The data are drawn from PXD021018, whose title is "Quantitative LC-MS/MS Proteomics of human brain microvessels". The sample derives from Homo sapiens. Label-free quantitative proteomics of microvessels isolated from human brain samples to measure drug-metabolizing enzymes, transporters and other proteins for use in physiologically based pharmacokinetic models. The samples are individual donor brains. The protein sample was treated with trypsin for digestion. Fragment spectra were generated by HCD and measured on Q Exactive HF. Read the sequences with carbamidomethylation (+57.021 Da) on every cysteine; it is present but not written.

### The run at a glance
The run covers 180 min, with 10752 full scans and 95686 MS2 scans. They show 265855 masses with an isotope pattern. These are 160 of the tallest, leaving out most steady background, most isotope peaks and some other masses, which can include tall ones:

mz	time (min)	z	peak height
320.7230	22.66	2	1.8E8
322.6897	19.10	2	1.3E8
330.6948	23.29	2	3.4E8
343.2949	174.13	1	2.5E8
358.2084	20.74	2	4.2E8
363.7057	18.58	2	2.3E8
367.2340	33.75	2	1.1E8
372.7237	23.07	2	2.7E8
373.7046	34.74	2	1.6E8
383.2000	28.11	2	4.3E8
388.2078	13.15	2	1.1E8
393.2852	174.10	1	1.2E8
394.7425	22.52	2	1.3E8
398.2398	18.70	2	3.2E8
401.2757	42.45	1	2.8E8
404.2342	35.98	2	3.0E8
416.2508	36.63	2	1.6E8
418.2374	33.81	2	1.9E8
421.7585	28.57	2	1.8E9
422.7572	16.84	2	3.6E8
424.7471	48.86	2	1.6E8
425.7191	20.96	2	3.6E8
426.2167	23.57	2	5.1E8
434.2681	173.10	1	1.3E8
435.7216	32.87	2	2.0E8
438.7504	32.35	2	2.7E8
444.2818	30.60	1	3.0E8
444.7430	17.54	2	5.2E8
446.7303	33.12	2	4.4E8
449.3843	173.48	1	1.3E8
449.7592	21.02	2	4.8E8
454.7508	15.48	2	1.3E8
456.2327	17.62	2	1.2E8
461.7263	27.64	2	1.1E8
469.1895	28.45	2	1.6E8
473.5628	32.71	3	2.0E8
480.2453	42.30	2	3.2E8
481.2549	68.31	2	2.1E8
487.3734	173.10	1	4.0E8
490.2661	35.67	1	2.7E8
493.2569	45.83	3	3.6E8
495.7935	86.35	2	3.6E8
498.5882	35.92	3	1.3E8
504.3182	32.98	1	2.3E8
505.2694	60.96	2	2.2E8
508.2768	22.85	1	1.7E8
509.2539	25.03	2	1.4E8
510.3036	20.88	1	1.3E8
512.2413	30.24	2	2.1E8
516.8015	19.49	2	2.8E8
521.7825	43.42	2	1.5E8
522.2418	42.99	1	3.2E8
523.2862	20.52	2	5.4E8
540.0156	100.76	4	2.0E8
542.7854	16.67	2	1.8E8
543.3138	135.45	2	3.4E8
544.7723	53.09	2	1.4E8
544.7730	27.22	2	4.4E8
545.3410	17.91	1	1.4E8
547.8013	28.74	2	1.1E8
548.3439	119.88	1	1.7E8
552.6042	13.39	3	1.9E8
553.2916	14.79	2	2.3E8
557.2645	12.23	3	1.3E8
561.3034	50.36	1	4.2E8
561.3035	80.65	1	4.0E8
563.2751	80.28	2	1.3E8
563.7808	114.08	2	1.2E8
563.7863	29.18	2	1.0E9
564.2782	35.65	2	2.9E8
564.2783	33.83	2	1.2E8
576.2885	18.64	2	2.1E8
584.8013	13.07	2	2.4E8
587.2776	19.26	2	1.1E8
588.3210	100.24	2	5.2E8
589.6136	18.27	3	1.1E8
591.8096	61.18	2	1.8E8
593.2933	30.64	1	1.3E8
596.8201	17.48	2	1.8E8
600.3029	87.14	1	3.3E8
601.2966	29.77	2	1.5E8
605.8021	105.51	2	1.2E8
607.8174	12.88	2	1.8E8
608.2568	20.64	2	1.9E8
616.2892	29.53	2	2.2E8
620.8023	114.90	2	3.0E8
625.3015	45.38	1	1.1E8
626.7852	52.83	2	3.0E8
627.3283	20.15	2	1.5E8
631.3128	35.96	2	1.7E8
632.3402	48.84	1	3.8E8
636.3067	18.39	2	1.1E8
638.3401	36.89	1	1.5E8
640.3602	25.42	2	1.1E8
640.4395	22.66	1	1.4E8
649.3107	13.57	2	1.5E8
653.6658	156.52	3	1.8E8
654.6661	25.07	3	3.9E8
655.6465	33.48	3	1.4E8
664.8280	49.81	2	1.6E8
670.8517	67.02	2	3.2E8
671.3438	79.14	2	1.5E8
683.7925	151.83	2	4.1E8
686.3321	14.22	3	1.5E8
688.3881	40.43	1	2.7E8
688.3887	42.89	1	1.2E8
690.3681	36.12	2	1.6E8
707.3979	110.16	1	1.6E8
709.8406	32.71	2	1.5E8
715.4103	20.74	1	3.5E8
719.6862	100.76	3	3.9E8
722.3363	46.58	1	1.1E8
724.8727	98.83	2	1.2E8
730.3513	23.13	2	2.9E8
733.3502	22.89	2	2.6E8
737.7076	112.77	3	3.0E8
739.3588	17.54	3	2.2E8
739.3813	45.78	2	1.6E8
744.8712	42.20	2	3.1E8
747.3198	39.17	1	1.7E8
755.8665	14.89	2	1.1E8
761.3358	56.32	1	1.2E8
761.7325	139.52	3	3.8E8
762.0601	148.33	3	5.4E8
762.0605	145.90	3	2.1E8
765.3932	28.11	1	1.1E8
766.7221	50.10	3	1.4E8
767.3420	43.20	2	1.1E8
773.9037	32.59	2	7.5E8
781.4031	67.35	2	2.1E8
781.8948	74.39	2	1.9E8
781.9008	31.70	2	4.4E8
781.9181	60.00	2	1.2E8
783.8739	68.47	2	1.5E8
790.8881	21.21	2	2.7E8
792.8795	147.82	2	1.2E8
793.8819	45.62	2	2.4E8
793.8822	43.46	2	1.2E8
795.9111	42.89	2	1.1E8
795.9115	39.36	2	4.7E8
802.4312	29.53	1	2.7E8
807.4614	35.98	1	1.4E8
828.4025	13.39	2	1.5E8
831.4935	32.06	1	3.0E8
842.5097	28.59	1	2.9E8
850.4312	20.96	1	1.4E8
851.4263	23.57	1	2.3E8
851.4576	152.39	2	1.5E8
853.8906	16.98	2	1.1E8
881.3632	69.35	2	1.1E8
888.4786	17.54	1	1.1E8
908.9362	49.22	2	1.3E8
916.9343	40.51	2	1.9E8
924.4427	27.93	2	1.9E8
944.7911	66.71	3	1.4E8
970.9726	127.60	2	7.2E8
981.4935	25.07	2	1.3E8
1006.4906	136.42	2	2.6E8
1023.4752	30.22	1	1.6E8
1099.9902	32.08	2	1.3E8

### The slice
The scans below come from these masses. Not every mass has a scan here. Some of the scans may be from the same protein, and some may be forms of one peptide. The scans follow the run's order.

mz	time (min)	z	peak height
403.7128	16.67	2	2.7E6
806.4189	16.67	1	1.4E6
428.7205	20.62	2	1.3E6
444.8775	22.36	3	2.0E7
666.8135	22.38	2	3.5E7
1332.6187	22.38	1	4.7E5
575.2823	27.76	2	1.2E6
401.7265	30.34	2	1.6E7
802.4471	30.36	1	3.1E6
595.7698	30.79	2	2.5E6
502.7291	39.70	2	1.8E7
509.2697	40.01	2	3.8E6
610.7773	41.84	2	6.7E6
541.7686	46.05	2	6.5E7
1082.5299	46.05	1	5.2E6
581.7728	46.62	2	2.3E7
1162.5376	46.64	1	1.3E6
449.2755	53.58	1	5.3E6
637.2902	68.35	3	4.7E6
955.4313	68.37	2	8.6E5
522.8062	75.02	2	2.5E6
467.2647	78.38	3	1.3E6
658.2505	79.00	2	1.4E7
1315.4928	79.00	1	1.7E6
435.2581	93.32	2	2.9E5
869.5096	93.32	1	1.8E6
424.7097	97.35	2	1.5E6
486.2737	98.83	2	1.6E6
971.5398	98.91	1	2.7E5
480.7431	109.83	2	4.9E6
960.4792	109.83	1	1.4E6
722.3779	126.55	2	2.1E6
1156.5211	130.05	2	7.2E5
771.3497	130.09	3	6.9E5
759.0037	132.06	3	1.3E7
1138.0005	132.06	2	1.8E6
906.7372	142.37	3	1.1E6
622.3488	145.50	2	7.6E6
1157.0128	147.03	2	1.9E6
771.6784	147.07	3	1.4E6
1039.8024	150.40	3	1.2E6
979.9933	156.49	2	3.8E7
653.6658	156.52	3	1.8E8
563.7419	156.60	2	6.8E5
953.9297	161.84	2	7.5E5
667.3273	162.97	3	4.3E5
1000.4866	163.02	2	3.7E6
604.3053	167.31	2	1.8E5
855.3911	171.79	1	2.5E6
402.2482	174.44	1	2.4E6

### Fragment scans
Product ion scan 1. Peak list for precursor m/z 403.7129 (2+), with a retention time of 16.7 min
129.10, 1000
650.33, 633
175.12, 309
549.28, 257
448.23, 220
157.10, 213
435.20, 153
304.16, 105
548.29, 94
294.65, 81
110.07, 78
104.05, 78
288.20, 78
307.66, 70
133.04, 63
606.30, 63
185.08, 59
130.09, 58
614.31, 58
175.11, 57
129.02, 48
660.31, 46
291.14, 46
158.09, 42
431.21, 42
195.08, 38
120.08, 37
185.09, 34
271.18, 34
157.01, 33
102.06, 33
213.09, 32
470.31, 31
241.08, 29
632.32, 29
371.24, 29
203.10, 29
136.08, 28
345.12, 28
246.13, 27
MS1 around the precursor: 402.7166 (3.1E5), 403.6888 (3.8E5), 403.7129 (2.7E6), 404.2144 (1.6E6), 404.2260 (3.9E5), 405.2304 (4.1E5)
Ranking:
  GVTTCLR - very high, 99%
From: Tubulin beta-4B chain (TUBB4B, P68371) (or a close relative)
Ions assigned:
ion	m/z
a2	129.10
Imm-C(cam)	133.04
b2	157.10
y1-NH3	158.09
int(TT-CO)	175.11
y1	175.12
int(TT-H2O)	185.09
int(TT)	203.10
y2-NH3	271.18
y2	288.20
y3-NH3	431.21
y3	448.23
y4	549.28
y5	650.33

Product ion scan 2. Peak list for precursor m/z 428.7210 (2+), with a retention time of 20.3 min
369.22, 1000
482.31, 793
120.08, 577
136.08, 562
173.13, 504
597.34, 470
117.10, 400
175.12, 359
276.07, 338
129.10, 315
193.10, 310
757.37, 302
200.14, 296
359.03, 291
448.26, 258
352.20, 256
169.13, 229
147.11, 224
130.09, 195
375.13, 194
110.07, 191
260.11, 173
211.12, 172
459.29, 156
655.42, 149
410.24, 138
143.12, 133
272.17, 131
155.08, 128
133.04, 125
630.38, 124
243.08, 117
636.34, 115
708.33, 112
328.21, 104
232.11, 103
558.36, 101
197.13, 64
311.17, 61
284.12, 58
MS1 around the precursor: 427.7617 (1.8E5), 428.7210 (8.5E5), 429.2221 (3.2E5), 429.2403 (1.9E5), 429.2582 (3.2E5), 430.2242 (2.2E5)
Ranking:
  VCDIPPR - very high, 99%
From: Tubulin beta-4B chain (TUBB4B, P68371) (or a close relative)
Ions assigned:
ion	m/z
Imm-C(cam)	133.04
y1	175.12
a2	232.11
b2	260.11
y2	272.17
y3-NH3	352.20
y3	369.22
b3	375.13
y4	482.31
y5	597.34
y6	757.37

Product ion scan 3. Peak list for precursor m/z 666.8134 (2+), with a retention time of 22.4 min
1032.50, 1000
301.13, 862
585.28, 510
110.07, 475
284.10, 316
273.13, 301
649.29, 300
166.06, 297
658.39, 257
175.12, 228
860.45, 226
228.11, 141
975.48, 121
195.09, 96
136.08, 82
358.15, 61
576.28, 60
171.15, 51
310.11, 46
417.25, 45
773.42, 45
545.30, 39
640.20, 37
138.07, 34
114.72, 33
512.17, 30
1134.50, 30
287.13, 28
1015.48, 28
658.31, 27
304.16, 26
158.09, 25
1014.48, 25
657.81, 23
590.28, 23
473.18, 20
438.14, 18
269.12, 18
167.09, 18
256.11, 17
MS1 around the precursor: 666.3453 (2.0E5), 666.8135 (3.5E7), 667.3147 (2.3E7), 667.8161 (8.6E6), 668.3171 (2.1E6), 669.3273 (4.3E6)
Ranking:
  YHGDSDLQLER - very high, 99%
From: Tubulin beta-4B chain (TUBB4B, P68371) (or a close relative)
Ions assigned:
ion	m/z
Imm-H	110.07
Imm-Y	136.08
y1-NH3	158.09
int(HG-CO)	167.09
y1	175.12
int(HG)	195.09
a2	273.13
y2-NH3	287.13
b2	301.13
y2	304.16
int(HGD)	310.11
b3	358.15
y3	417.25
b4	473.18
y4	545.30
y10-H2O++	576.28
y10++	585.28
prec-H2O++	657.81
prec-NH3++	658.31
y5	658.39
y6	773.42
y7	860.45
y8	975.48
y9-H2O	1014.48
y9-NH3	1015.48
y9	1032.50

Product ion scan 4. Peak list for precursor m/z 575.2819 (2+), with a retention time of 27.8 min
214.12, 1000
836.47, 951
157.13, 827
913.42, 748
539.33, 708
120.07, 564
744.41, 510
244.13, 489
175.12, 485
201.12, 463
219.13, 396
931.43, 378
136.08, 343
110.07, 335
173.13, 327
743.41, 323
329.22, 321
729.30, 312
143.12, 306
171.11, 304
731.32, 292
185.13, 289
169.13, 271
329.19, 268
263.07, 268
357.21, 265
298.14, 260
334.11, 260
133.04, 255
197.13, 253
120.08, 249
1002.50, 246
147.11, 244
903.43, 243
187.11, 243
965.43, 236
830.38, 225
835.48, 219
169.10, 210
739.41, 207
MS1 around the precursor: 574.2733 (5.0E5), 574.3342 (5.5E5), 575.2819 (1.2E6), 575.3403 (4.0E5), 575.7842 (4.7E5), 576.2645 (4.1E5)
Ranking:
  ALCDRDVTVT - very high, 99%
From: Collagen alpha-2(VI) chain (COL6A2, P12110)
Ions assigned:
ion	m/z
y1	120.07
Imm-C(cam)	133.04
a2	157.13
b2	185.13
y2-H2O	201.12
y2	219.13
b6	731.32
b7	830.38
a8	903.43
b8-H2O	913.42
b8	931.43
y8	965.43

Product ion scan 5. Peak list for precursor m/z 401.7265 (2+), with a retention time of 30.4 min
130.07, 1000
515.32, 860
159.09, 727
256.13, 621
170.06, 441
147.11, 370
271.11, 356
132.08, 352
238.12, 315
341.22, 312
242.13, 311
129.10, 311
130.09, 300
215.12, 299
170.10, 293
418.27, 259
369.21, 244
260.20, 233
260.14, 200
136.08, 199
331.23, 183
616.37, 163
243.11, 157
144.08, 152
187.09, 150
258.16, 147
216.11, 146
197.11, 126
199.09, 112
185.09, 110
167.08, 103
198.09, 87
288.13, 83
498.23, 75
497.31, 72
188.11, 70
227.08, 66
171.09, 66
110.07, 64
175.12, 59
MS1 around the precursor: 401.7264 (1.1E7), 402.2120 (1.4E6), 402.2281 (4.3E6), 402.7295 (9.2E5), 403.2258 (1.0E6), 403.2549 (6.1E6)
Ranking:
  WTPSALK - very high, 99%
From: Collagen alpha-2(VI) chain (COL6A2, P12110)
Ions assigned:
ion	m/z
y1-H2O	129.10
y1-NH3	130.09
y1	147.11
Imm-W	159.09
int(PSA-H2O)	238.12
int(PSA)	256.13
y5++	258.16
a2	260.14
y2	260.20
b2	288.13
y3	331.23
int(PSAL)	369.21
y4	418.27
y5-H2O	497.31
y5	515.32
y6	616.37

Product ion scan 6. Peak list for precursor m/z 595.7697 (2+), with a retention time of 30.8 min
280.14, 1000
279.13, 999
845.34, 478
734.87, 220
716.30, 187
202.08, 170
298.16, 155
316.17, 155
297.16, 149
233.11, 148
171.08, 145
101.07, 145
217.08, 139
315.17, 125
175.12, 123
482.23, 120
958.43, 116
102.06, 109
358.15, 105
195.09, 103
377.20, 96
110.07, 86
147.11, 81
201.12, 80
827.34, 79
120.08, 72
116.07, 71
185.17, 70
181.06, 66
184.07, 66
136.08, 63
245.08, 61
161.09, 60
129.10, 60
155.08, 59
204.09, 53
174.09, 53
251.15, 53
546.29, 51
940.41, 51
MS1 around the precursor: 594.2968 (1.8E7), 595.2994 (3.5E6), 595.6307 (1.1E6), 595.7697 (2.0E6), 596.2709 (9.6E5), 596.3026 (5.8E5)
Ranking:
  GHYTEGAELVD - very high, 99%
From: Tubulin beta-4B chain (TUBB4B, P68371) (or a close relative)
Ions assigned:
ion	m/z
Imm-E	102.06
Imm-H	110.07
Imm-Y	136.08
b2	195.09
y2	233.11
b3	358.15
b7	716.30
b8-H2O	827.34
b8	845.34
b9-H2O	940.41
b9	958.43

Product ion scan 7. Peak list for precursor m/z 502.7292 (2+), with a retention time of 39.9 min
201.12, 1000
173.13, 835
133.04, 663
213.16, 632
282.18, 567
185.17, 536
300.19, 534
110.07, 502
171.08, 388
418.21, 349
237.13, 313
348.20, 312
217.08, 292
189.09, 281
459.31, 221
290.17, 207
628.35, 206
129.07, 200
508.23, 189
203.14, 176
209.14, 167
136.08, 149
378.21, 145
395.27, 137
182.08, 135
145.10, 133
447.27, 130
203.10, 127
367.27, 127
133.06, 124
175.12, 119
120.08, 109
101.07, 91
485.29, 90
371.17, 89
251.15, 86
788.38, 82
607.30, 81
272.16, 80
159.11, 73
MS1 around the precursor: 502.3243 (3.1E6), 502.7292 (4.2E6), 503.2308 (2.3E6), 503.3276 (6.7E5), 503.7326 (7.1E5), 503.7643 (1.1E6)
Ranking:
  TDCPIHVY - low, 55%
From: Collagen alpha-2(VI) chain (COL6A2, P12110), if the peptide is right
Ions assigned:
ion	m/z
Imm-H	110.07
Imm-C(cam)	133.04
Imm-Y	136.08
y1	182.08
a2	189.09
b2	217.08
y3	418.21
y5	628.35
y6	788.38

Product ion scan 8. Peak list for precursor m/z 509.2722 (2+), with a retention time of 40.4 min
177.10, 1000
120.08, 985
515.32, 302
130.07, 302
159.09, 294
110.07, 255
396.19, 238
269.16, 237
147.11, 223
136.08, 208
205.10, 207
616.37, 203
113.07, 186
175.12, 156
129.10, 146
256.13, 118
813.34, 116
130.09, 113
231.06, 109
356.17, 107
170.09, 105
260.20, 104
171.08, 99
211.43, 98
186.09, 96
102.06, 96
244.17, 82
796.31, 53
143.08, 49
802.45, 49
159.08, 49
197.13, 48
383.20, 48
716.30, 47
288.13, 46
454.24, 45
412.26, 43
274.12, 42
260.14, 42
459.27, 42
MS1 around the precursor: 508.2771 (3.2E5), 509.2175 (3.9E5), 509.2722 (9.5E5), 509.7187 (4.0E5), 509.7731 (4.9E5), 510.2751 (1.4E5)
Compared with scan 5, the neutral mass is about 215.09 Da heavier. Shared peaks include scan 5's y1, y2, y5 and y6.
Ranking:
  GGTWTPSALK - very high, 99%
From: Collagen alpha-2(VI) chain (COL6A2, P12110)
Ions assigned:
ion	m/z
y1-H2O	129.10
y1-NH3	130.09
y1	147.11
Imm-W	159.09
y2	260.20
y5	515.32
y6	616.37
y7	802.45

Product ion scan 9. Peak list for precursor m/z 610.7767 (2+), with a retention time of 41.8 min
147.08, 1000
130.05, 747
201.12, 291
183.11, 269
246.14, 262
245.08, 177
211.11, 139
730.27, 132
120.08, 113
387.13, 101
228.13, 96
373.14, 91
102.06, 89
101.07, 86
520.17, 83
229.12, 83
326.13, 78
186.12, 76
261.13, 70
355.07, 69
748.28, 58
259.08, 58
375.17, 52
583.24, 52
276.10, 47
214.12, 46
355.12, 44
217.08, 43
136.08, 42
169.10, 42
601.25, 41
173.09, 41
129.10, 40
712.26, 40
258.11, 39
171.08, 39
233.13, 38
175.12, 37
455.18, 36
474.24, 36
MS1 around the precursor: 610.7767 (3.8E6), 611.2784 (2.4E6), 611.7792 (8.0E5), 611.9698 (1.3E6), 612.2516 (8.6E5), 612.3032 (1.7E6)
Ranking:
  EVDEQM[Oxidation]LNVQ - very high, 99%
From: Tubulin beta-4B chain (TUBB4B, P68371) (or a close relative)
Ions assigned:
ion	m/z
Imm-Q	101.07
a1	102.06
y1-NH3	130.05
y1	147.08
int(NV-CO)	186.12
a2	201.12
b2-H2O	211.11
int(NV)	214.12
int(DE-CO)	217.08
y2-H2O	228.13
b2	229.12
int(M[Oxidation]L-CO)	233.13
int(DE)	245.08
y2	246.14
int(EQ)	258.11
int(M[Oxidation]L)	261.13
int(QM[Oxidation])	276.10
b3-H2O	326.13
int(DEQ-H2O)	355.12
int(DEQ)	373.14
int(M[Oxidation]LN)	375.17
b4-H2O	455.18
int(M[Oxidation]LNV)	474.24
int(DEQM[Oxidation])	520.17
b5-H2O	583.24
b5	601.25
b6-H2O	730.27
b6	748.28

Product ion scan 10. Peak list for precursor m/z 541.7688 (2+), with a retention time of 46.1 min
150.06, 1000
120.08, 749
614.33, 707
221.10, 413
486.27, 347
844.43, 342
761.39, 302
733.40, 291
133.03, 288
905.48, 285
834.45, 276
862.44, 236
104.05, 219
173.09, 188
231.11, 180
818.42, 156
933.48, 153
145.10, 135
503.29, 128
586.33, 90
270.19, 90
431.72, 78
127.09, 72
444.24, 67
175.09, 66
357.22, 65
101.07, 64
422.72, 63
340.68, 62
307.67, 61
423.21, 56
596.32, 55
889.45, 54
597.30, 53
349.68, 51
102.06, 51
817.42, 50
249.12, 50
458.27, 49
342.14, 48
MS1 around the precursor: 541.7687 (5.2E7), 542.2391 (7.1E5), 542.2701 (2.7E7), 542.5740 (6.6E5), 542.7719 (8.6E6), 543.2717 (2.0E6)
Ranking:
  RISEQFTAM - very high, 99%
From: Tubulin beta-4B chain (TUBB4B, P68371) (or a close relative)
Ions assigned:
ion	m/z
Imm-Q	101.07
Imm-E	102.06
Imm-M	104.05
Imm-F	120.08
int(TA-CO)	145.10
y1	150.06
int(TA)	173.09
y2	221.10
int(FT-H2O)	231.11
int(FT)	249.12
b2	270.19
b5++	307.67
b3	357.22
b7-H2O++	422.72
b7-NH3++	423.21
b7++	431.72
a4	458.27
b4	486.27
a5	586.33
b5-H2O	596.32
b5-NH3	597.30
b5	614.33
a6	733.40
b6	761.39
a7	834.45
b7-H2O	844.43
b7	862.44
a8	905.48
b8	933.48

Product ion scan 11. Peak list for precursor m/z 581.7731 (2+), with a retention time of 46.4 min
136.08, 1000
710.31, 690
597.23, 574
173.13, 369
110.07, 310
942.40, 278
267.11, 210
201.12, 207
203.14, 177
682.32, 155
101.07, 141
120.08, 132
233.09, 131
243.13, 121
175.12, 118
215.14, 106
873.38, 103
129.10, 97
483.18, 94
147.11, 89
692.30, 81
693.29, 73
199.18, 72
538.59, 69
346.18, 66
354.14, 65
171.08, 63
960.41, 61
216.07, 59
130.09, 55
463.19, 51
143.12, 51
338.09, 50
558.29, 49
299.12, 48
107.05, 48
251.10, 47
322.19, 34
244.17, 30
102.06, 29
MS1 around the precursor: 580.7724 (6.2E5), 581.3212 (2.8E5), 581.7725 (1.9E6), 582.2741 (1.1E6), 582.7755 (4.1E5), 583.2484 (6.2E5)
Ranking:
  HESENLYSIA - very high, 99%
From: Collagen alpha-2(VI) chain (COL6A2, P12110)
Ions assigned:
ion	m/z
Imm-E	102.06
Imm-H	110.07
Imm-Y	136.08
int(SI-CO)	173.13
int(SI)	201.12
y2	203.14
int(YS-H2O)	233.09
int(YS)	251.10
b2	267.11
b5++	299.12
b3	354.14
b4	483.18
b5	597.23
a6	682.32
b6-H2O	692.30
b6-NH3	693.29
b6	710.31
b7	873.38
b8-H2O	942.40
b8	960.41

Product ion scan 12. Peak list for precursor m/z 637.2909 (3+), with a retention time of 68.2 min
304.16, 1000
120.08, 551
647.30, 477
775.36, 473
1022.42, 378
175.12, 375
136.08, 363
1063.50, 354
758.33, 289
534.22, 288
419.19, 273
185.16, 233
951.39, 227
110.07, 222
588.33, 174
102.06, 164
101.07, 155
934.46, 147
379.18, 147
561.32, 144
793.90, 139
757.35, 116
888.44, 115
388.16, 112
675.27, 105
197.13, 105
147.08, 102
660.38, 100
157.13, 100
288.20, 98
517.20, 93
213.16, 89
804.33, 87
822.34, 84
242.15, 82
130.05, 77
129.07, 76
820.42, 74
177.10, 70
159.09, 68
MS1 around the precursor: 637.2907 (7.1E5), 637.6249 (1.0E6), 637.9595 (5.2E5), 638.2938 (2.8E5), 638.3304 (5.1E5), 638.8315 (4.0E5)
Ranking:
  YSHEGTFEAIQLDDER - very high, 99%
From: Collagen alpha-2(VI) chain (COL6A2, P12110)
Ions assigned:
ion	m/z
Imm-Q	101.07
Imm-E	102.06
Imm-H	110.07
Imm-F	120.08
Imm-Y	136.08
y1	175.12
int(IQ)	242.15
y2	304.16
y6-H2O++	379.18
b3	388.16
y3	419.19
b4	517.20
y4	534.22
y5	647.30
b6	675.27
y6-H2O	757.35
y6-NH3	758.33
y6	775.36
b7-H2O	804.33
b7	822.34
y7	888.44
b8	951.39
b9	1022.42

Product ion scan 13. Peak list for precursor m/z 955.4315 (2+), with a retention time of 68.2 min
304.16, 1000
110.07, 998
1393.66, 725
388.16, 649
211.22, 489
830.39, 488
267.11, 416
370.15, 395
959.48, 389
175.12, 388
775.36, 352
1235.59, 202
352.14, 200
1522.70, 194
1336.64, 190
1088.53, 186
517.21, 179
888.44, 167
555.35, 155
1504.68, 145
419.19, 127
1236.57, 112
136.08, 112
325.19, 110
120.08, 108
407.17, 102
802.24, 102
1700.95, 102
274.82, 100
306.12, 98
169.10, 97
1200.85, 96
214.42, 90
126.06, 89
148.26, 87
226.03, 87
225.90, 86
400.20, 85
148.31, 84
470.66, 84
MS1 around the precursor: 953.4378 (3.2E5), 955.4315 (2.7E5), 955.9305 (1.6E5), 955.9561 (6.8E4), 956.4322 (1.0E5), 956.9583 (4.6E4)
The same neutral mass as scan 12, in a different charge state and at about the same time. Shared peaks include that scan's b3, b4, y1, y2, y3, y6 and y7.
Ranking:
  YSHEGTFEAIQLDDER - very high, 99%
From: Collagen alpha-2(VI) chain (COL6A2, P12110)
Ions assigned:
ion	m/z
Imm-H	110.07
Imm-F	120.08
Imm-Y	136.08
y1	175.12
int(HE)	267.11
y2	304.16
b3-H2O	370.15
b3	388.16
y3	419.19
b4	517.21
y6	775.36
y14++	830.39
y7	888.44
y8	959.48
y9	1088.53
y10	1235.59
y11	1336.64
y12	1393.66
y13	1522.70

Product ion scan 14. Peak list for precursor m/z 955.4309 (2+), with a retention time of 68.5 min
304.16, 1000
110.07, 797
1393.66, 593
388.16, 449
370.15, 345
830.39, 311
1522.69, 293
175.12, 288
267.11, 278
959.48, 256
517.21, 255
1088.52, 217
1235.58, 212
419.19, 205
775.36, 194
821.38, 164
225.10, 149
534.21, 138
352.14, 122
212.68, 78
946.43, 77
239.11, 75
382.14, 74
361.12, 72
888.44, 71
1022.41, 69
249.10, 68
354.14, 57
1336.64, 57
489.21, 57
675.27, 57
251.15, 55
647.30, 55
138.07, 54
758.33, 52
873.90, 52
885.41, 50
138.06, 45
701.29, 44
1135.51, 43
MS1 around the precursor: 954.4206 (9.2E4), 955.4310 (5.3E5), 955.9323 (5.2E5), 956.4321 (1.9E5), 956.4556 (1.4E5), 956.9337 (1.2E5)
The same precursor as scan 13 and at about the same time. Shared peaks include scan 13's y7, y8, y9, y10, y11, y12, y13 and y14++.
Ranking:
  YSHEGTFEAIQLDDER - very high, 99%
From: Collagen alpha-2(VI) chain (COL6A2, P12110)
Ions assigned:
ion	m/z
Imm-H	110.07
y1	175.12
int(SH)	225.10
int(HE-CO)	239.11
int(HE-H2O)	249.10
int(HE)	267.11
y2	304.16
int(SHE)	354.14
b3-H2O	370.15
b3	388.16
y3	419.19
a4	489.21
b4	517.21
y4	534.21
y5	647.30
b6	675.27
y6-NH3	758.33
y6	775.36
y14-H2O++	821.38
y14++	830.39
y15++	873.90
y7	888.44
prec-H2O++	946.43
y8	959.48
b9	1022.41
y9	1088.52
b10	1135.51
y10	1235.58
y11	1336.64
y12	1393.66
y13	1522.69

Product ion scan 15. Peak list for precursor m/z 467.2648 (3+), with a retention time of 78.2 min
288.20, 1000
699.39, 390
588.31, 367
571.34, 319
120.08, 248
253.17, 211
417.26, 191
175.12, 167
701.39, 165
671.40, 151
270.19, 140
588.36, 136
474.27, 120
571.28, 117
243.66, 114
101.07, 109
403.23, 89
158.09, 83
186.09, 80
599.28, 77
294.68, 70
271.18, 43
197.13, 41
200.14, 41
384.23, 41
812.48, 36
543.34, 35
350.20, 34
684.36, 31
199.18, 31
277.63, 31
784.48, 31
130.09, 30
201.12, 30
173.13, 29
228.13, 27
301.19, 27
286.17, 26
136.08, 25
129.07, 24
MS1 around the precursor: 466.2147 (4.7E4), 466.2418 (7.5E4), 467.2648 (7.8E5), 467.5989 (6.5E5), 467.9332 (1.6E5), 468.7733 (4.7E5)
Ranking:
  LRFPGQLNADLR - very high, 99%
From: Tubulin beta-4B chain (TUBB4B, P68371) (or a close relative)
Ions assigned:
ion	m/z
Imm-Q	101.07
Imm-F	120.08
y1-NH3	158.09
y1	175.12
int(GQ)	186.09
int(LN-CO)	200.14
int(LN)	228.13
b2-NH3	253.17
b2	270.19
y2-NH3	271.18
b5++	286.17
y2	288.20
b6++	350.20
y3	403.23
b3	417.26
y4	474.27
a5	543.34
y5-NH3	571.28
b5	571.34
y5	588.31
a6	671.40
y6-NH3	684.36
b6	699.39
y6	701.39
b7	812.48

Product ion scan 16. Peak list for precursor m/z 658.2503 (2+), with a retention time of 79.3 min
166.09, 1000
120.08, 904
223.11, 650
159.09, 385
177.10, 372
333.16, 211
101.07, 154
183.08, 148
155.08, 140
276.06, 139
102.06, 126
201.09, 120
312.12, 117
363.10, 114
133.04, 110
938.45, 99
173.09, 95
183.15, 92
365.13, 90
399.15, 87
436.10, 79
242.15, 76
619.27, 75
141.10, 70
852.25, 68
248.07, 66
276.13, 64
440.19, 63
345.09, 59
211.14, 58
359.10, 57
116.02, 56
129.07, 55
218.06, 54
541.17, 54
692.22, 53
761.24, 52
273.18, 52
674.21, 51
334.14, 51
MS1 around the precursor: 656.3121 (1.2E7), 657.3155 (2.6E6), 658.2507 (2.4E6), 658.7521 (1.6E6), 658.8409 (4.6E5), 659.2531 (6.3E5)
Ranking:
  EAESCDCLQGF - very high, 99%
From: Tubulin beta-4B chain (TUBB4B, P68371) (or a close relative)
Ions assigned:
ion	m/z
Imm-Q	101.07
a1	102.06
Imm-F	120.08
Imm-C(cam)	133.04
y1	166.09
a2	173.09
b2-H2O	183.08
b2	201.09
y2	223.11
int(LQ)	242.15
int(SC)	248.07
int(CD)	276.06
b3-H2O	312.12
y3-H2O	333.16
y3-NH3	334.14
int(SCD-H2O)	345.09
int(SCD)	363.10
b4-H2O	399.15
int(CDC)	436.10
b6-H2O	674.21
b6	692.22
b7	852.25

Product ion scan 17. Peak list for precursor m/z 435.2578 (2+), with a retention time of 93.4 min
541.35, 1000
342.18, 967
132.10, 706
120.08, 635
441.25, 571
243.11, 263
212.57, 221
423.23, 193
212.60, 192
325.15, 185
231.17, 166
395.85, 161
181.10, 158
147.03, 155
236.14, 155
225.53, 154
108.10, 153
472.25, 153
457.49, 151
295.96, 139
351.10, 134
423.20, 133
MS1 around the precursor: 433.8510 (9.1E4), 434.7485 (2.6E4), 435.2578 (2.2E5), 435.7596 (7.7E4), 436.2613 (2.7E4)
Ranking:
  QNVVPTVL - very high, 99%
From: Collagen alpha-2(VI) chain (COL6A2, P12110)
Ions assigned:
ion	m/z
y1	132.10
y2	231.17
b2	243.11
b3-NH3	325.15
b3	342.18
b4-H2O	423.23
b4	441.25

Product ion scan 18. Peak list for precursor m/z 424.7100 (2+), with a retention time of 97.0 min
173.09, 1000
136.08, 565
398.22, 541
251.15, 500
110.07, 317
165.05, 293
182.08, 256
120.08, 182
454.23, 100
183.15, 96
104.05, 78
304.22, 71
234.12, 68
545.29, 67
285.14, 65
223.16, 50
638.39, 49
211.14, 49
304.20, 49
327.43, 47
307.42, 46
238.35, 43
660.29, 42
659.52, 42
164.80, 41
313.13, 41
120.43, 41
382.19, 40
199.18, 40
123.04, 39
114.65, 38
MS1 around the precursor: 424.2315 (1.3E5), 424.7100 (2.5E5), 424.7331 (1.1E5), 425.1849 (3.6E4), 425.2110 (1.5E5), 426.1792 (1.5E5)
Ranking:
  LHFFMPG - high, 85%
From: Tubulin beta-4B chain (TUBB4B, P68371) (or a close relative)
Ions assigned:
ion	m/z
Imm-M	104.05
Imm-H	110.07
Imm-F	120.08
y2	173.09
a2	223.16
b2	251.15
int(HF)	285.14
b3	398.22
b4	545.29

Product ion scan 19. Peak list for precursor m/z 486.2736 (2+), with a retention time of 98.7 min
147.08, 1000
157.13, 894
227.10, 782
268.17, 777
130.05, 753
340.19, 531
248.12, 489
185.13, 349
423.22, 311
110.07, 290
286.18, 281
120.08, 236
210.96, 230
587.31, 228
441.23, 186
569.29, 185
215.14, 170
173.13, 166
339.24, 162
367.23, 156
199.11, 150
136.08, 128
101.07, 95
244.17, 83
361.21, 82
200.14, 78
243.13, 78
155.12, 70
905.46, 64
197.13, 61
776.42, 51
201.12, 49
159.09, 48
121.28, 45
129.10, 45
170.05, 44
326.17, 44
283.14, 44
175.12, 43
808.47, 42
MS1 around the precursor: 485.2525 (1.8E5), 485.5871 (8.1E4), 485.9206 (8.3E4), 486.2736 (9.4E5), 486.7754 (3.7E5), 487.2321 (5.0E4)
Ranking:
  ALTVPELTQ - very high, 99%
From: Tubulin beta-4B chain (TUBB4B, P68371) (or a close relative)
Ions assigned:
ion	m/z
Imm-Q	101.07
y1-NH3	130.05
y1	147.08
a2	157.13
int(TV-CO)	173.13
b2	185.13
int(VP)	197.13
int(PE-CO)	199.11
int(TV)	201.12
int(LT)	215.14
int(PE)	227.10
int(EL)	243.13
y2	248.12
b3-H2O	268.17
b3	286.18
int(VPE)	326.17
int(PEL)	340.19
y3	361.21
b4-H2O	367.23
int(PELT)	441.23
y5-H2O	569.29
y5	587.31

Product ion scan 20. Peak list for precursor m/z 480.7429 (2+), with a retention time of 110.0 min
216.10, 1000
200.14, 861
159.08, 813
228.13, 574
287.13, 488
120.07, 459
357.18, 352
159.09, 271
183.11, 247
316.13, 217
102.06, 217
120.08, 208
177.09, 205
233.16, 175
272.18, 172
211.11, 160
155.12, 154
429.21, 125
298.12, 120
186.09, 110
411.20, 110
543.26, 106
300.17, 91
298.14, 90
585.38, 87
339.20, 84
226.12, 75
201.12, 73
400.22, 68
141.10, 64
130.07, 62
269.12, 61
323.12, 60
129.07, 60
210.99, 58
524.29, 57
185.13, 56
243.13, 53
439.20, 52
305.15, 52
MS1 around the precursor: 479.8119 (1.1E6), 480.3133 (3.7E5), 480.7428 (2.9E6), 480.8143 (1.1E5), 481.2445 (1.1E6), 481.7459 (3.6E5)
Ranking:
  NLEWIAGGT - very high, 99%
From: Collagen alpha-2(VI) chain (COL6A2, P12110)
Ions assigned:
ion	m/z
y1-H2O	102.06
y1	120.07
int(AG)	129.07
y2-H2O	159.08
Imm-W	159.09
y2	177.09
int(IA)	185.13
int(AGG)	186.09
a2	200.14
b2-NH3	211.11
y3-H2O	216.10
b2	228.13
int(LE)	243.13
int(WI-CO)	272.18
y4-H2O	287.13
int(EW-H2O)	298.12
int(WI)	300.17
y4	305.15
int(EW)	316.13
b3	357.18
y5-H2O	400.22
int(LEW-H2O)	411.20
int(LEW)	429.21
b4	543.26

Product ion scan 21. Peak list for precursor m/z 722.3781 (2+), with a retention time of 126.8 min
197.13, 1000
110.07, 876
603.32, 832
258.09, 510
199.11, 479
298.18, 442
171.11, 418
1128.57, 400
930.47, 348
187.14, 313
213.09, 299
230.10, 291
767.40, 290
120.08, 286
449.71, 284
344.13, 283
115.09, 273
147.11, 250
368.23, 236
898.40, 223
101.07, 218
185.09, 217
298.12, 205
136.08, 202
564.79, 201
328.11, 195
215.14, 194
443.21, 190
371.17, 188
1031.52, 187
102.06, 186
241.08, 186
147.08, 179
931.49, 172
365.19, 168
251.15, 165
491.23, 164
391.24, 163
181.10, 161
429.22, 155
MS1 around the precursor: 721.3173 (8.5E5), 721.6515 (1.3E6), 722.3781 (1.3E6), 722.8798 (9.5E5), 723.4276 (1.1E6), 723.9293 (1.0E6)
Ranking:
  LTTPTYGDLNHLV - very high, 99%
From: Tubulin beta-4B chain (TUBB4B, P68371) (or a close relative)
Ions assigned:
ion	m/z
Imm-H	110.07
Imm-Y	136.08
a2	187.14
b2-H2O	197.13
b2	215.14
b3-H2O	298.18
int(LNH)	365.19
y3	368.23
y10++	564.79
y7	767.40
y8	930.47
y9	1031.52
y10	1128.57

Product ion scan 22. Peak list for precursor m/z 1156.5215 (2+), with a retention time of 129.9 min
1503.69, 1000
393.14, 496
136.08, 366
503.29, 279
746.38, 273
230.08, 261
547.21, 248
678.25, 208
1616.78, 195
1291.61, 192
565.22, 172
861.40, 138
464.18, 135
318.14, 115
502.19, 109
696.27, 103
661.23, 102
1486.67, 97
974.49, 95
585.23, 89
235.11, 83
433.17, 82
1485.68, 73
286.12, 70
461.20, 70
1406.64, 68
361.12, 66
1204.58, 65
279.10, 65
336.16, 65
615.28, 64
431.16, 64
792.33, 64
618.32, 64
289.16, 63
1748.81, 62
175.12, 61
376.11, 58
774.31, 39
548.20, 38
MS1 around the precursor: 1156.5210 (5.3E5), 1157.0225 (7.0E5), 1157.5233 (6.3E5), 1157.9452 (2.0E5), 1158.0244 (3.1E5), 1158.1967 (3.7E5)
Ranking:
  NDYATMLPDSTEIDQDTINR - very high, 99%
From: Collagen alpha-2(VI) chain (COL6A2, P12110)
Ions assigned:
ion	m/z
Imm-Y	136.08
y1	175.12
b2	230.08
int(YA)	235.11
int(DY)	279.10
y2	289.16
int(YAT-H2O)	318.14
int(YAT)	336.16
b3-NH3	376.11
b3	393.14
b4	464.18
y4	503.29
b5-H2O	547.21
b5	565.22
y5	618.32
b6-H2O	678.25
b6	696.27
y6	746.38
b7-NH3	792.33
y7	861.40
y8	974.49
y10	1204.58
y11	1291.61
y12	1406.64
y13-H2O	1485.68
y13-NH3	1486.67
y13	1503.69
y14	1616.78

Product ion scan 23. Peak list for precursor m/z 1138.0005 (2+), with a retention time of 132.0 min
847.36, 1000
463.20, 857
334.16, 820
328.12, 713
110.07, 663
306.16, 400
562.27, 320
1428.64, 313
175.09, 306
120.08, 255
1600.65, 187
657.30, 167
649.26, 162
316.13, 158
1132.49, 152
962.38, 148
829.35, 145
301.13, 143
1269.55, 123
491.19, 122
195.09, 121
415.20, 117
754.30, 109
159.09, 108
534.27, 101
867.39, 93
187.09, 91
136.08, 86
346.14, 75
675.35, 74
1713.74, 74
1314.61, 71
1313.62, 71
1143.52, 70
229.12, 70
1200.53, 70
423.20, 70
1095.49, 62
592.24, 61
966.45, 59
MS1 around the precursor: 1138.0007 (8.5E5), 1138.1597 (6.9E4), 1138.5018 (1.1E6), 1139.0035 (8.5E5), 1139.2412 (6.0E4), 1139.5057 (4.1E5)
Ranking:
  FWEVISDEHGIDPTGTYHGD - very high, 99%
From: Tubulin beta-4B chain (TUBB4B, P68371) (or a close relative)
Ions assigned:
ion	m/z
Imm-H	110.07
Imm-F	120.08
Imm-Y	136.08
Imm-W	159.09
int(HG)	195.09
int(EV)	229.12
int(YH)	301.13
a2	306.16
int(WE)	316.13
y3	328.12
b2	334.16
int(WEV)	415.20
int(HGID)	423.20
b3	463.20
y4	491.19
a4	534.27
b4	562.27
y5	592.24
y6	649.26
int(PTGTYH)	657.30
b5	675.35
y8-H2O	829.35
y8	847.36
y9	962.38
y11	1132.49
b10	1200.53
y12	1269.55
b11	1313.62
b11 isotope	1314.61
b12	1428.64
y15	1600.65
y16	1713.74

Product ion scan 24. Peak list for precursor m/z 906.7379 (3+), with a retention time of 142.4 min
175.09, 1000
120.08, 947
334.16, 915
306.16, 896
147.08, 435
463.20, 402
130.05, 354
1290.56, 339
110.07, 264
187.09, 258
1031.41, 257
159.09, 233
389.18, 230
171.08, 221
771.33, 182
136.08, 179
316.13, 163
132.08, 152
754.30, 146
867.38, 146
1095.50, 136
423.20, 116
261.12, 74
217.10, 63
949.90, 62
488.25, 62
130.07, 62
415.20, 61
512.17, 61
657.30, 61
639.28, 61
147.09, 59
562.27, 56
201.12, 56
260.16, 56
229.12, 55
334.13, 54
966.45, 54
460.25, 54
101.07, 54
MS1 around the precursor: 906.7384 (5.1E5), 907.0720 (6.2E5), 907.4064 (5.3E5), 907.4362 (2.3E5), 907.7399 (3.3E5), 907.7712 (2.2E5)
Relative to scan 23, the neutral mass is about 443.21 Da heavier. Shared peaks include scan 23's b2, b3 and b4. Shifted by that mass: scan 23's y3 to 771.33 (y7 here), y8 to 1290.56 (y12 here).
Ranking:
  FWEVISDEHGIDPTGTYHGDSDLQ - high, 90%
From: Tubulin beta-4B chain (TUBB4B, P68371) (or a close relative)
Ions assigned:
ion	m/z
Imm-Q	101.07
Imm-H	110.07
Imm-F	120.08
y1-NH3	130.05
Imm-Y	136.08
y1	147.08
Imm-W	159.09
int(IS)	201.12
int(EV)	229.12
y2	260.16
a2	306.16
int(WE)	316.13
b2	334.16
int(WEV)	415.20
int(HGID)	423.20
b3	463.20
b4	562.27
int(PTGTYH)	657.30
y7-NH3	754.30
y7	771.33
y12	1290.56

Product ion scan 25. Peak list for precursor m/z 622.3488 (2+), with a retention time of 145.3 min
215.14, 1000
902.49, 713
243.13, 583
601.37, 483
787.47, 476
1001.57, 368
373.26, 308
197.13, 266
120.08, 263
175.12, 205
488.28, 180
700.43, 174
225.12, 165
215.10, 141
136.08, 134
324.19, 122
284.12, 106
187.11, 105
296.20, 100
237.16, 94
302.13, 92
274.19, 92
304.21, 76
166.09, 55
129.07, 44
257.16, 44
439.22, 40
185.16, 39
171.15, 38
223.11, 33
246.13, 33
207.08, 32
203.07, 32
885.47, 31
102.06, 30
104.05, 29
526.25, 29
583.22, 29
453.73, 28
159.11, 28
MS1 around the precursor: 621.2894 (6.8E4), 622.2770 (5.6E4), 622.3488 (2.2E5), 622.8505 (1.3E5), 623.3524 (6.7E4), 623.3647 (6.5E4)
Ranking:
  ELVDSVLDVVR - very high, 99%
From: Tubulin beta-4B chain (TUBB4B, P68371) (or a close relative)
Ions assigned:
ion	m/z
a1	102.06
int(SV-CO)	159.11
y1	175.12
int(SV)	187.11
int(DS)	203.07
int(VD)	215.10
a2	215.14
b2-H2O	225.12
b2	243.13
y2-NH3	257.16
y2	274.19
int(VDS-H2O)	284.12
int(VDS)	302.13
b3-H2O	324.19
y3	373.26
b4-H2O	439.22
y4	488.28
b5-H2O	526.25
y5	601.37
y6	700.43
y7	787.47
y8-NH3	885.47
y8	902.49
y9	1001.57

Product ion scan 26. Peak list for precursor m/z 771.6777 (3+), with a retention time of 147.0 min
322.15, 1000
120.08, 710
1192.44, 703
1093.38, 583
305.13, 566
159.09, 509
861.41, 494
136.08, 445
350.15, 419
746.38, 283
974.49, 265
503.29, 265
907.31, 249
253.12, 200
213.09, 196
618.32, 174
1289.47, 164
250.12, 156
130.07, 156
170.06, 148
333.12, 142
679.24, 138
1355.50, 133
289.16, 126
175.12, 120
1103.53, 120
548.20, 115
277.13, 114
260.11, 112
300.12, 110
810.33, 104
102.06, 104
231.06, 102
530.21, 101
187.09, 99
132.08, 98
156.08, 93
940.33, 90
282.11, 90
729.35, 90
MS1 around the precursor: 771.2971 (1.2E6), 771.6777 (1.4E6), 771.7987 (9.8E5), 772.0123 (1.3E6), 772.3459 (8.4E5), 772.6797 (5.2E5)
Relative to scan 22, the neutral mass is about 0.98 Da heavier. Shared peaks include scan 22's y1, y2, y4, y5, y6, y7 and y8. Moved by the same mass: that scan's b2 to 231.06.
Ranking:
  N[Deamidated]DYATMLPDSTEIDQDTINR - very high, 98%
From: Collagen alpha-2(VI) chain (COL6A2, P12110)
Ions assigned:
ion	m/z
Imm-E	102.06
Imm-Y	136.08
y1	175.12
b2	231.06
int(PDS-H2O)	282.11
y2	289.16
int(PDS)	300.12
y4	503.29
b5-H2O	548.20
y5	618.32
b6-H2O	679.24
y6-NH3	729.35
y6	746.38
b7	810.33
y7	861.41
y8	974.49
y9	1103.53

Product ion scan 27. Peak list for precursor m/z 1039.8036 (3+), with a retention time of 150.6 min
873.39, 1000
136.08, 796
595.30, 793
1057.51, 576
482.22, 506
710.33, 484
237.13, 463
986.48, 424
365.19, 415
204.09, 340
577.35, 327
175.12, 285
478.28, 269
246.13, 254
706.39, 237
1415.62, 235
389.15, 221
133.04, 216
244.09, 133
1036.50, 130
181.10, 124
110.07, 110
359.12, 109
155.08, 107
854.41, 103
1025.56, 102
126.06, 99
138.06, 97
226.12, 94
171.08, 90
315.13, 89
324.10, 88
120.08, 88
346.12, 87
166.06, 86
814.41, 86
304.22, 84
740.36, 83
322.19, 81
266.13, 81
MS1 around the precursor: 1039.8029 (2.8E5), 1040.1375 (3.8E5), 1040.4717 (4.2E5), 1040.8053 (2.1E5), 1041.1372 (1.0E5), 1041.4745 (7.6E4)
Ranking:
  VHQLVENTDETYCIDNEALYDICFR - very high, 99%
From: Tubulin beta-4B chain (TUBB4B, P68371) (or a close relative)
Ions assigned:
ion	m/z
Imm-H	110.07
Imm-F	120.08
Imm-C(cam)	133.04
Imm-Y	136.08
y1	175.12
b2	237.13
int(EN)	244.09
int(HQ)	266.13
int(NEA)	315.13
y2	322.19
int(YC)	324.10
int(TDE)	346.12
int(DNE)	359.12
b3	365.19
int(CID)	389.15
b4	478.28
y3	482.22
b5	577.35
y4	595.30
b6	706.39
y5	710.33
y6	873.39
y7	986.48
b9	1036.50
y8	1057.51
y11	1415.62

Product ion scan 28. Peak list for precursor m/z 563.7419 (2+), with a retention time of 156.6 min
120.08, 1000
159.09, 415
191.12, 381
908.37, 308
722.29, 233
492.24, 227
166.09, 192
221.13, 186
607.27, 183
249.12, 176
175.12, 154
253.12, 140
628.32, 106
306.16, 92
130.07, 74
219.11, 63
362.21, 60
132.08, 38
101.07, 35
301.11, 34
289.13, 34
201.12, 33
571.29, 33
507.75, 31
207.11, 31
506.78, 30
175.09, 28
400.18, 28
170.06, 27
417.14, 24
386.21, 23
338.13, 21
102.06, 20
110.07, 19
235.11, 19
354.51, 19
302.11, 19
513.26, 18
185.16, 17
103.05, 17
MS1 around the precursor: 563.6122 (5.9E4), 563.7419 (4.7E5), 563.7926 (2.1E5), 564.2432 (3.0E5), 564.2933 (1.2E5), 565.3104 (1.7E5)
Ranking:
  AFWDDWMR - very high, 99%
From: Alpha-1,3-mannosyl-glycoprotein 2-beta-N-acetylglucosaminyltransferase (MGAT1, P26572)
Ions assigned:
ion	m/z
Imm-F	120.08
Imm-W	159.09
y1	175.12
a2	191.12
b2	219.11
y2-NH3	289.13
int(WD)	302.11
y2	306.16
int(WDD)	417.14
y3	492.24
y4	607.27
y5	722.29
y6	908.37

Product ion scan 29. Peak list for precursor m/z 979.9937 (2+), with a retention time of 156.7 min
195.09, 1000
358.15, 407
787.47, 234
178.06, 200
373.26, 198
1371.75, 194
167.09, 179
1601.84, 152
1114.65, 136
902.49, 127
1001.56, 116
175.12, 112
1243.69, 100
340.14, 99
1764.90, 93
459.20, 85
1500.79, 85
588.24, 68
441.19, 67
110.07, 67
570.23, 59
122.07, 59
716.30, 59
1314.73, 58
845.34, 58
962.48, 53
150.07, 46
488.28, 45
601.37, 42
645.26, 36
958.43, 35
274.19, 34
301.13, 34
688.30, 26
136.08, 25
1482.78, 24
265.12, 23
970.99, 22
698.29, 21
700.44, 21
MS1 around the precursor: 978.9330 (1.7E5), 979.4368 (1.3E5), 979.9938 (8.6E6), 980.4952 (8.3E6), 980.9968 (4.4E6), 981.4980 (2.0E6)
Compared with scan 25, the neutral mass is about 715.29 Da heavier. Recurring here: that scan's y2, y3, y4, y5, y6, y7, y8 and y9. Shifted by that mass: that scan's b2 to 958.43 (b9 here).
Ranking:
  GHYTEGAELVDSVLDVVR - very high, 99%
From: Tubulin beta-4B chain (TUBB4B, P68371) (or a close relative)
Ions assigned:
ion	m/z
Imm-H	110.07
Imm-Y	136.08
a2	167.09
y1	175.12
b2	195.09
int(YT)	265.12
y2	274.19
int(HY)	301.13
b3-H2O	340.14
b3	358.15
y3	373.26
b4-H2O	441.19
b4	459.20
y4	488.28
b5-H2O	570.23
b5	588.24
y5	601.37
b6	645.26
a7	688.30
b7-H2O	698.29
y6	700.44
b7	716.30
y7	787.47
b8	845.34
y8	902.49
b9	958.43
prec-H2O++	970.99
y9	1001.56
y10	1114.65
y11	1243.69
y12	1314.73
y13	1371.75
y14-H2O	1482.78
y14	1500.79
y15	1601.84
y16	1764.90

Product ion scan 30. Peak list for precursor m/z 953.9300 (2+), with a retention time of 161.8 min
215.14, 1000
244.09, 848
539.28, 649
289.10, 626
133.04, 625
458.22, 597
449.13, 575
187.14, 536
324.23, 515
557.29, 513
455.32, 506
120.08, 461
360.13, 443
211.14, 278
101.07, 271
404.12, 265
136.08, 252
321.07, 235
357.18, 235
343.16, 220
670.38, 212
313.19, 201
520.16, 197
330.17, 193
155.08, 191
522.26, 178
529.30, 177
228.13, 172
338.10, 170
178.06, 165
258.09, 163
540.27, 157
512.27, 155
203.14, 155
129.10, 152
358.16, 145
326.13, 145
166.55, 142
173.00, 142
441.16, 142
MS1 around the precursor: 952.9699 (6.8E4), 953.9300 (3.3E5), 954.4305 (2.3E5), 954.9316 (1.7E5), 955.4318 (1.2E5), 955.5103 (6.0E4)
Ranking:
  TLDQVLEDVDQCCQAL - high, 90%
From: Metaxin-2 (MTX2, O75431)
Ions assigned:
ion	m/z
Imm-Q	101.07
Imm-C(cam)	133.04
a2	187.14
y2	203.14
b2	215.14
y3-H2O	313.19
b3	330.17
int(DQV)	343.16
int(LDQ)	357.18
int(LED)	358.16
int(CQA)	360.13
int(DQC)	404.12
int(QCC)	449.13
b4	458.22
int(CCQA)	520.16
a5	529.30
b5-H2O	539.28
b5-NH3	540.27
b5	557.29
b6	670.38

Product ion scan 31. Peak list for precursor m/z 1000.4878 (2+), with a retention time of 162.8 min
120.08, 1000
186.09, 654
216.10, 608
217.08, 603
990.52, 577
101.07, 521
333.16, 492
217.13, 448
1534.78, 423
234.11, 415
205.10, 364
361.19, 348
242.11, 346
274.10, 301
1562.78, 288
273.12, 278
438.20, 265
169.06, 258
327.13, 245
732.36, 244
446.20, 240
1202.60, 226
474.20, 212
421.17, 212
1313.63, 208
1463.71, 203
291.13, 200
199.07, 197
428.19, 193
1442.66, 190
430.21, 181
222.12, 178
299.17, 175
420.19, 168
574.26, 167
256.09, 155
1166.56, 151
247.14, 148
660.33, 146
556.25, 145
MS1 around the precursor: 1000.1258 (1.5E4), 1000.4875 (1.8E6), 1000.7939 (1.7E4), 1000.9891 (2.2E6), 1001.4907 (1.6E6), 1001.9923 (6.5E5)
Ranking:
  SGPFGQIFRPDNFVFGQS - very high, 99%
From: Tubulin beta-4B chain (TUBB4B, P68371) (or a close relative)
Ions assigned:
ion	m/z
Imm-Q	101.07
Imm-F	120.08
int(GQ)	186.09
int(FG)	205.10
y2-H2O	216.10
y2-NH3	217.08
y2	234.11
b3	242.11
int(FV)	247.14
y3-H2O	273.12
y3-NH3	274.10
y3	291.13
int(GQI)	299.17
int(PDN)	327.13
int(FGQ)	333.16
int(NFV)	361.19
y4-H2O	420.19
y4-NH3	421.17
b5-H2O	428.19
int(PFGQ)	430.21
y4	438.20
b5	446.20
int(PDNF)	474.20
b6-H2O	556.25
b6	574.26
b13++	732.36
b9	990.52
y10	1166.56
b11	1202.60
y11	1313.63
b13	1463.71
a14	1534.78
b14	1562.78

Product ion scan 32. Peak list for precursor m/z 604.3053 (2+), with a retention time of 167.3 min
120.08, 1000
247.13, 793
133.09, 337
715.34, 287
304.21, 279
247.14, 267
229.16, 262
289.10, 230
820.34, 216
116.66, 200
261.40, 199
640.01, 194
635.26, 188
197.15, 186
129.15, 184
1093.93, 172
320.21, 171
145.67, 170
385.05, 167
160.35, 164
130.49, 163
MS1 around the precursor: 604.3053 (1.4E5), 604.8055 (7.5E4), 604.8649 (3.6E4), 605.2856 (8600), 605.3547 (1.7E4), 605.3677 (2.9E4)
Ranking:
  CGALDVVFVID - moderate, 75%
From: Collagen alpha-2(VI) chain (COL6A2, P12110), if the peptide is right
Ions assigned:
ion	m/z
Imm-F	120.08
y2	247.13
b3	289.10
b7	715.34

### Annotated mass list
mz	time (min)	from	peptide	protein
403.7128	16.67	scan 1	GVTTCLR	TUBB4B (or a close relative)
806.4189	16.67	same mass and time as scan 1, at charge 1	GVTTCLR	TUBB4B (or a close relative)
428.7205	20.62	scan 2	VCDIPPR	TUBB4B (or a close relative)
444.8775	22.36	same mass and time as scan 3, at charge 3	YHGDSDLQLER	TUBB4B (or a close relative)
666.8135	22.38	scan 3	YHGDSDLQLER	TUBB4B (or a close relative)
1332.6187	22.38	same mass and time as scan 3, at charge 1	YHGDSDLQLER	TUBB4B (or a close relative)
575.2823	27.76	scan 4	ALCDRDVTVT	COL6A2
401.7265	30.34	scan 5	WTPSALK	COL6A2
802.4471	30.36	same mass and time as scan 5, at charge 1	WTPSALK	COL6A2
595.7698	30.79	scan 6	GHYTEGAELVD	TUBB4B (or a close relative)
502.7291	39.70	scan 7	TDCPIHVY (uncertain)	COL6A2, if the peptide is right
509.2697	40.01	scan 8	GGTWTPSALK	COL6A2
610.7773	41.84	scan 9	EVDEQM[Oxidation]LNVQ	TUBB4B (or a close relative)
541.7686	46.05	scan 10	RISEQFTAM	TUBB4B (or a close relative)
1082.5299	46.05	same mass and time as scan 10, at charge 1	RISEQFTAM	TUBB4B (or a close relative)
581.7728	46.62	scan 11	HESENLYSIA	COL6A2
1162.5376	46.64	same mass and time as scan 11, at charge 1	HESENLYSIA	COL6A2
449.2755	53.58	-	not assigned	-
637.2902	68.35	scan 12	YSHEGTFEAIQLDDER	COL6A2
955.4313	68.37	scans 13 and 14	YSHEGTFEAIQLDDER	COL6A2
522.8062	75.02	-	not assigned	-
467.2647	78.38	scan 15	LRFPGQLNADLR	TUBB4B (or a close relative)
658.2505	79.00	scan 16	EAESCDCLQGF	TUBB4B (or a close relative)
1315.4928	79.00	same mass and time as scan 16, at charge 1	EAESCDCLQGF	TUBB4B (or a close relative)
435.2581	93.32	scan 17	QNVVPTVL	COL6A2
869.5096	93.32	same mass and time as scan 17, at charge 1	QNVVPTVL	COL6A2
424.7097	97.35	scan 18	LHFFMPG	TUBB4B (or a close relative)
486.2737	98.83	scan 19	ALTVPELTQ	TUBB4B (or a close relative)
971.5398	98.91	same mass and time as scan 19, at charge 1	ALTVPELTQ	TUBB4B (or a close relative)
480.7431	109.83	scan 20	NLEWIAGGT	COL6A2
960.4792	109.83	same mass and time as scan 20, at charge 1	NLEWIAGGT	COL6A2
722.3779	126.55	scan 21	LTTPTYGDLNHLV	TUBB4B (or a close relative)
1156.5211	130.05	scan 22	NDYATMLPDSTEIDQDTINR	COL6A2
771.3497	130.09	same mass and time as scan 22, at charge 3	NDYATMLPDSTEIDQDTINR	COL6A2
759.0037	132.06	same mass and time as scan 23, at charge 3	FWEVISDEHGIDPTGTYHGD	TUBB4B (or a close relative)
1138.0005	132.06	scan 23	FWEVISDEHGIDPTGTYHGD	TUBB4B (or a close relative)
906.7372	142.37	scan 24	FWEVISDEHGIDPTGTYHGDSDLQ	TUBB4B (or a close relative)
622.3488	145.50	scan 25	ELVDSVLDVVR	TUBB4B (or a close relative)
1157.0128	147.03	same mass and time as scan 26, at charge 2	N[Deamidated]DYATMLPDSTEIDQDTINR	COL6A2
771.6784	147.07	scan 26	N[Deamidated]DYATMLPDSTEIDQDTINR	COL6A2
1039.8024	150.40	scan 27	VHQLVENTDETYCIDNEALYDICFR	TUBB4B (or a close relative)
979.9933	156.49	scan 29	GHYTEGAELVDSVLDVVR	TUBB4B (or a close relative)
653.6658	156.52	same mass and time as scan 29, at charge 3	GHYTEGAELVDSVLDVVR	TUBB4B (or a close relative)
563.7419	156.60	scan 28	AFWDDWMR	MGAT1
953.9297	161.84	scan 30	TLDQVLEDVDQCCQAL	MTX2
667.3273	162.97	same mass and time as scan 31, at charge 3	SGPFGQIFRPDNFVFGQS	TUBB4B (or a close relative)
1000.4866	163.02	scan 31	SGPFGQIFRPDNFVFGQS	TUBB4B (or a close relative)
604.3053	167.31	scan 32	CGALDVVFVID (uncertain)	COL6A2, if the peptide is right
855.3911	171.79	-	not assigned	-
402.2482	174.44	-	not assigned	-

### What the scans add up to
- Scans 1, 2, 3, 6, 9, 10, 15, 16, 18, 19, 21, 23, 24, 25, 27, 29 and 31: 17 peptides of Tubulin beta-4B chain (TUBB4B, P68371). These scans cover residues 20-46, 78-95, 104-121, 123-133, 189-213, 217-229, 235-251, 263-269, 283-291, 325-334, 353-359 and 380-388 of its 445 residues. Each could also come from a close relative.
- Scans 4, 5, 8, 11, 12, 13, 14, 17, 20, 22 and 26: 8 peptides of Collagen alpha-2(VI) chain (COL6A2, P12110). These scans cover residues 214-233, 665-680, 693-708, 746-755, 767-776 and 967-974 of its 1019 residues. Scans 7 and 32 may belong here too.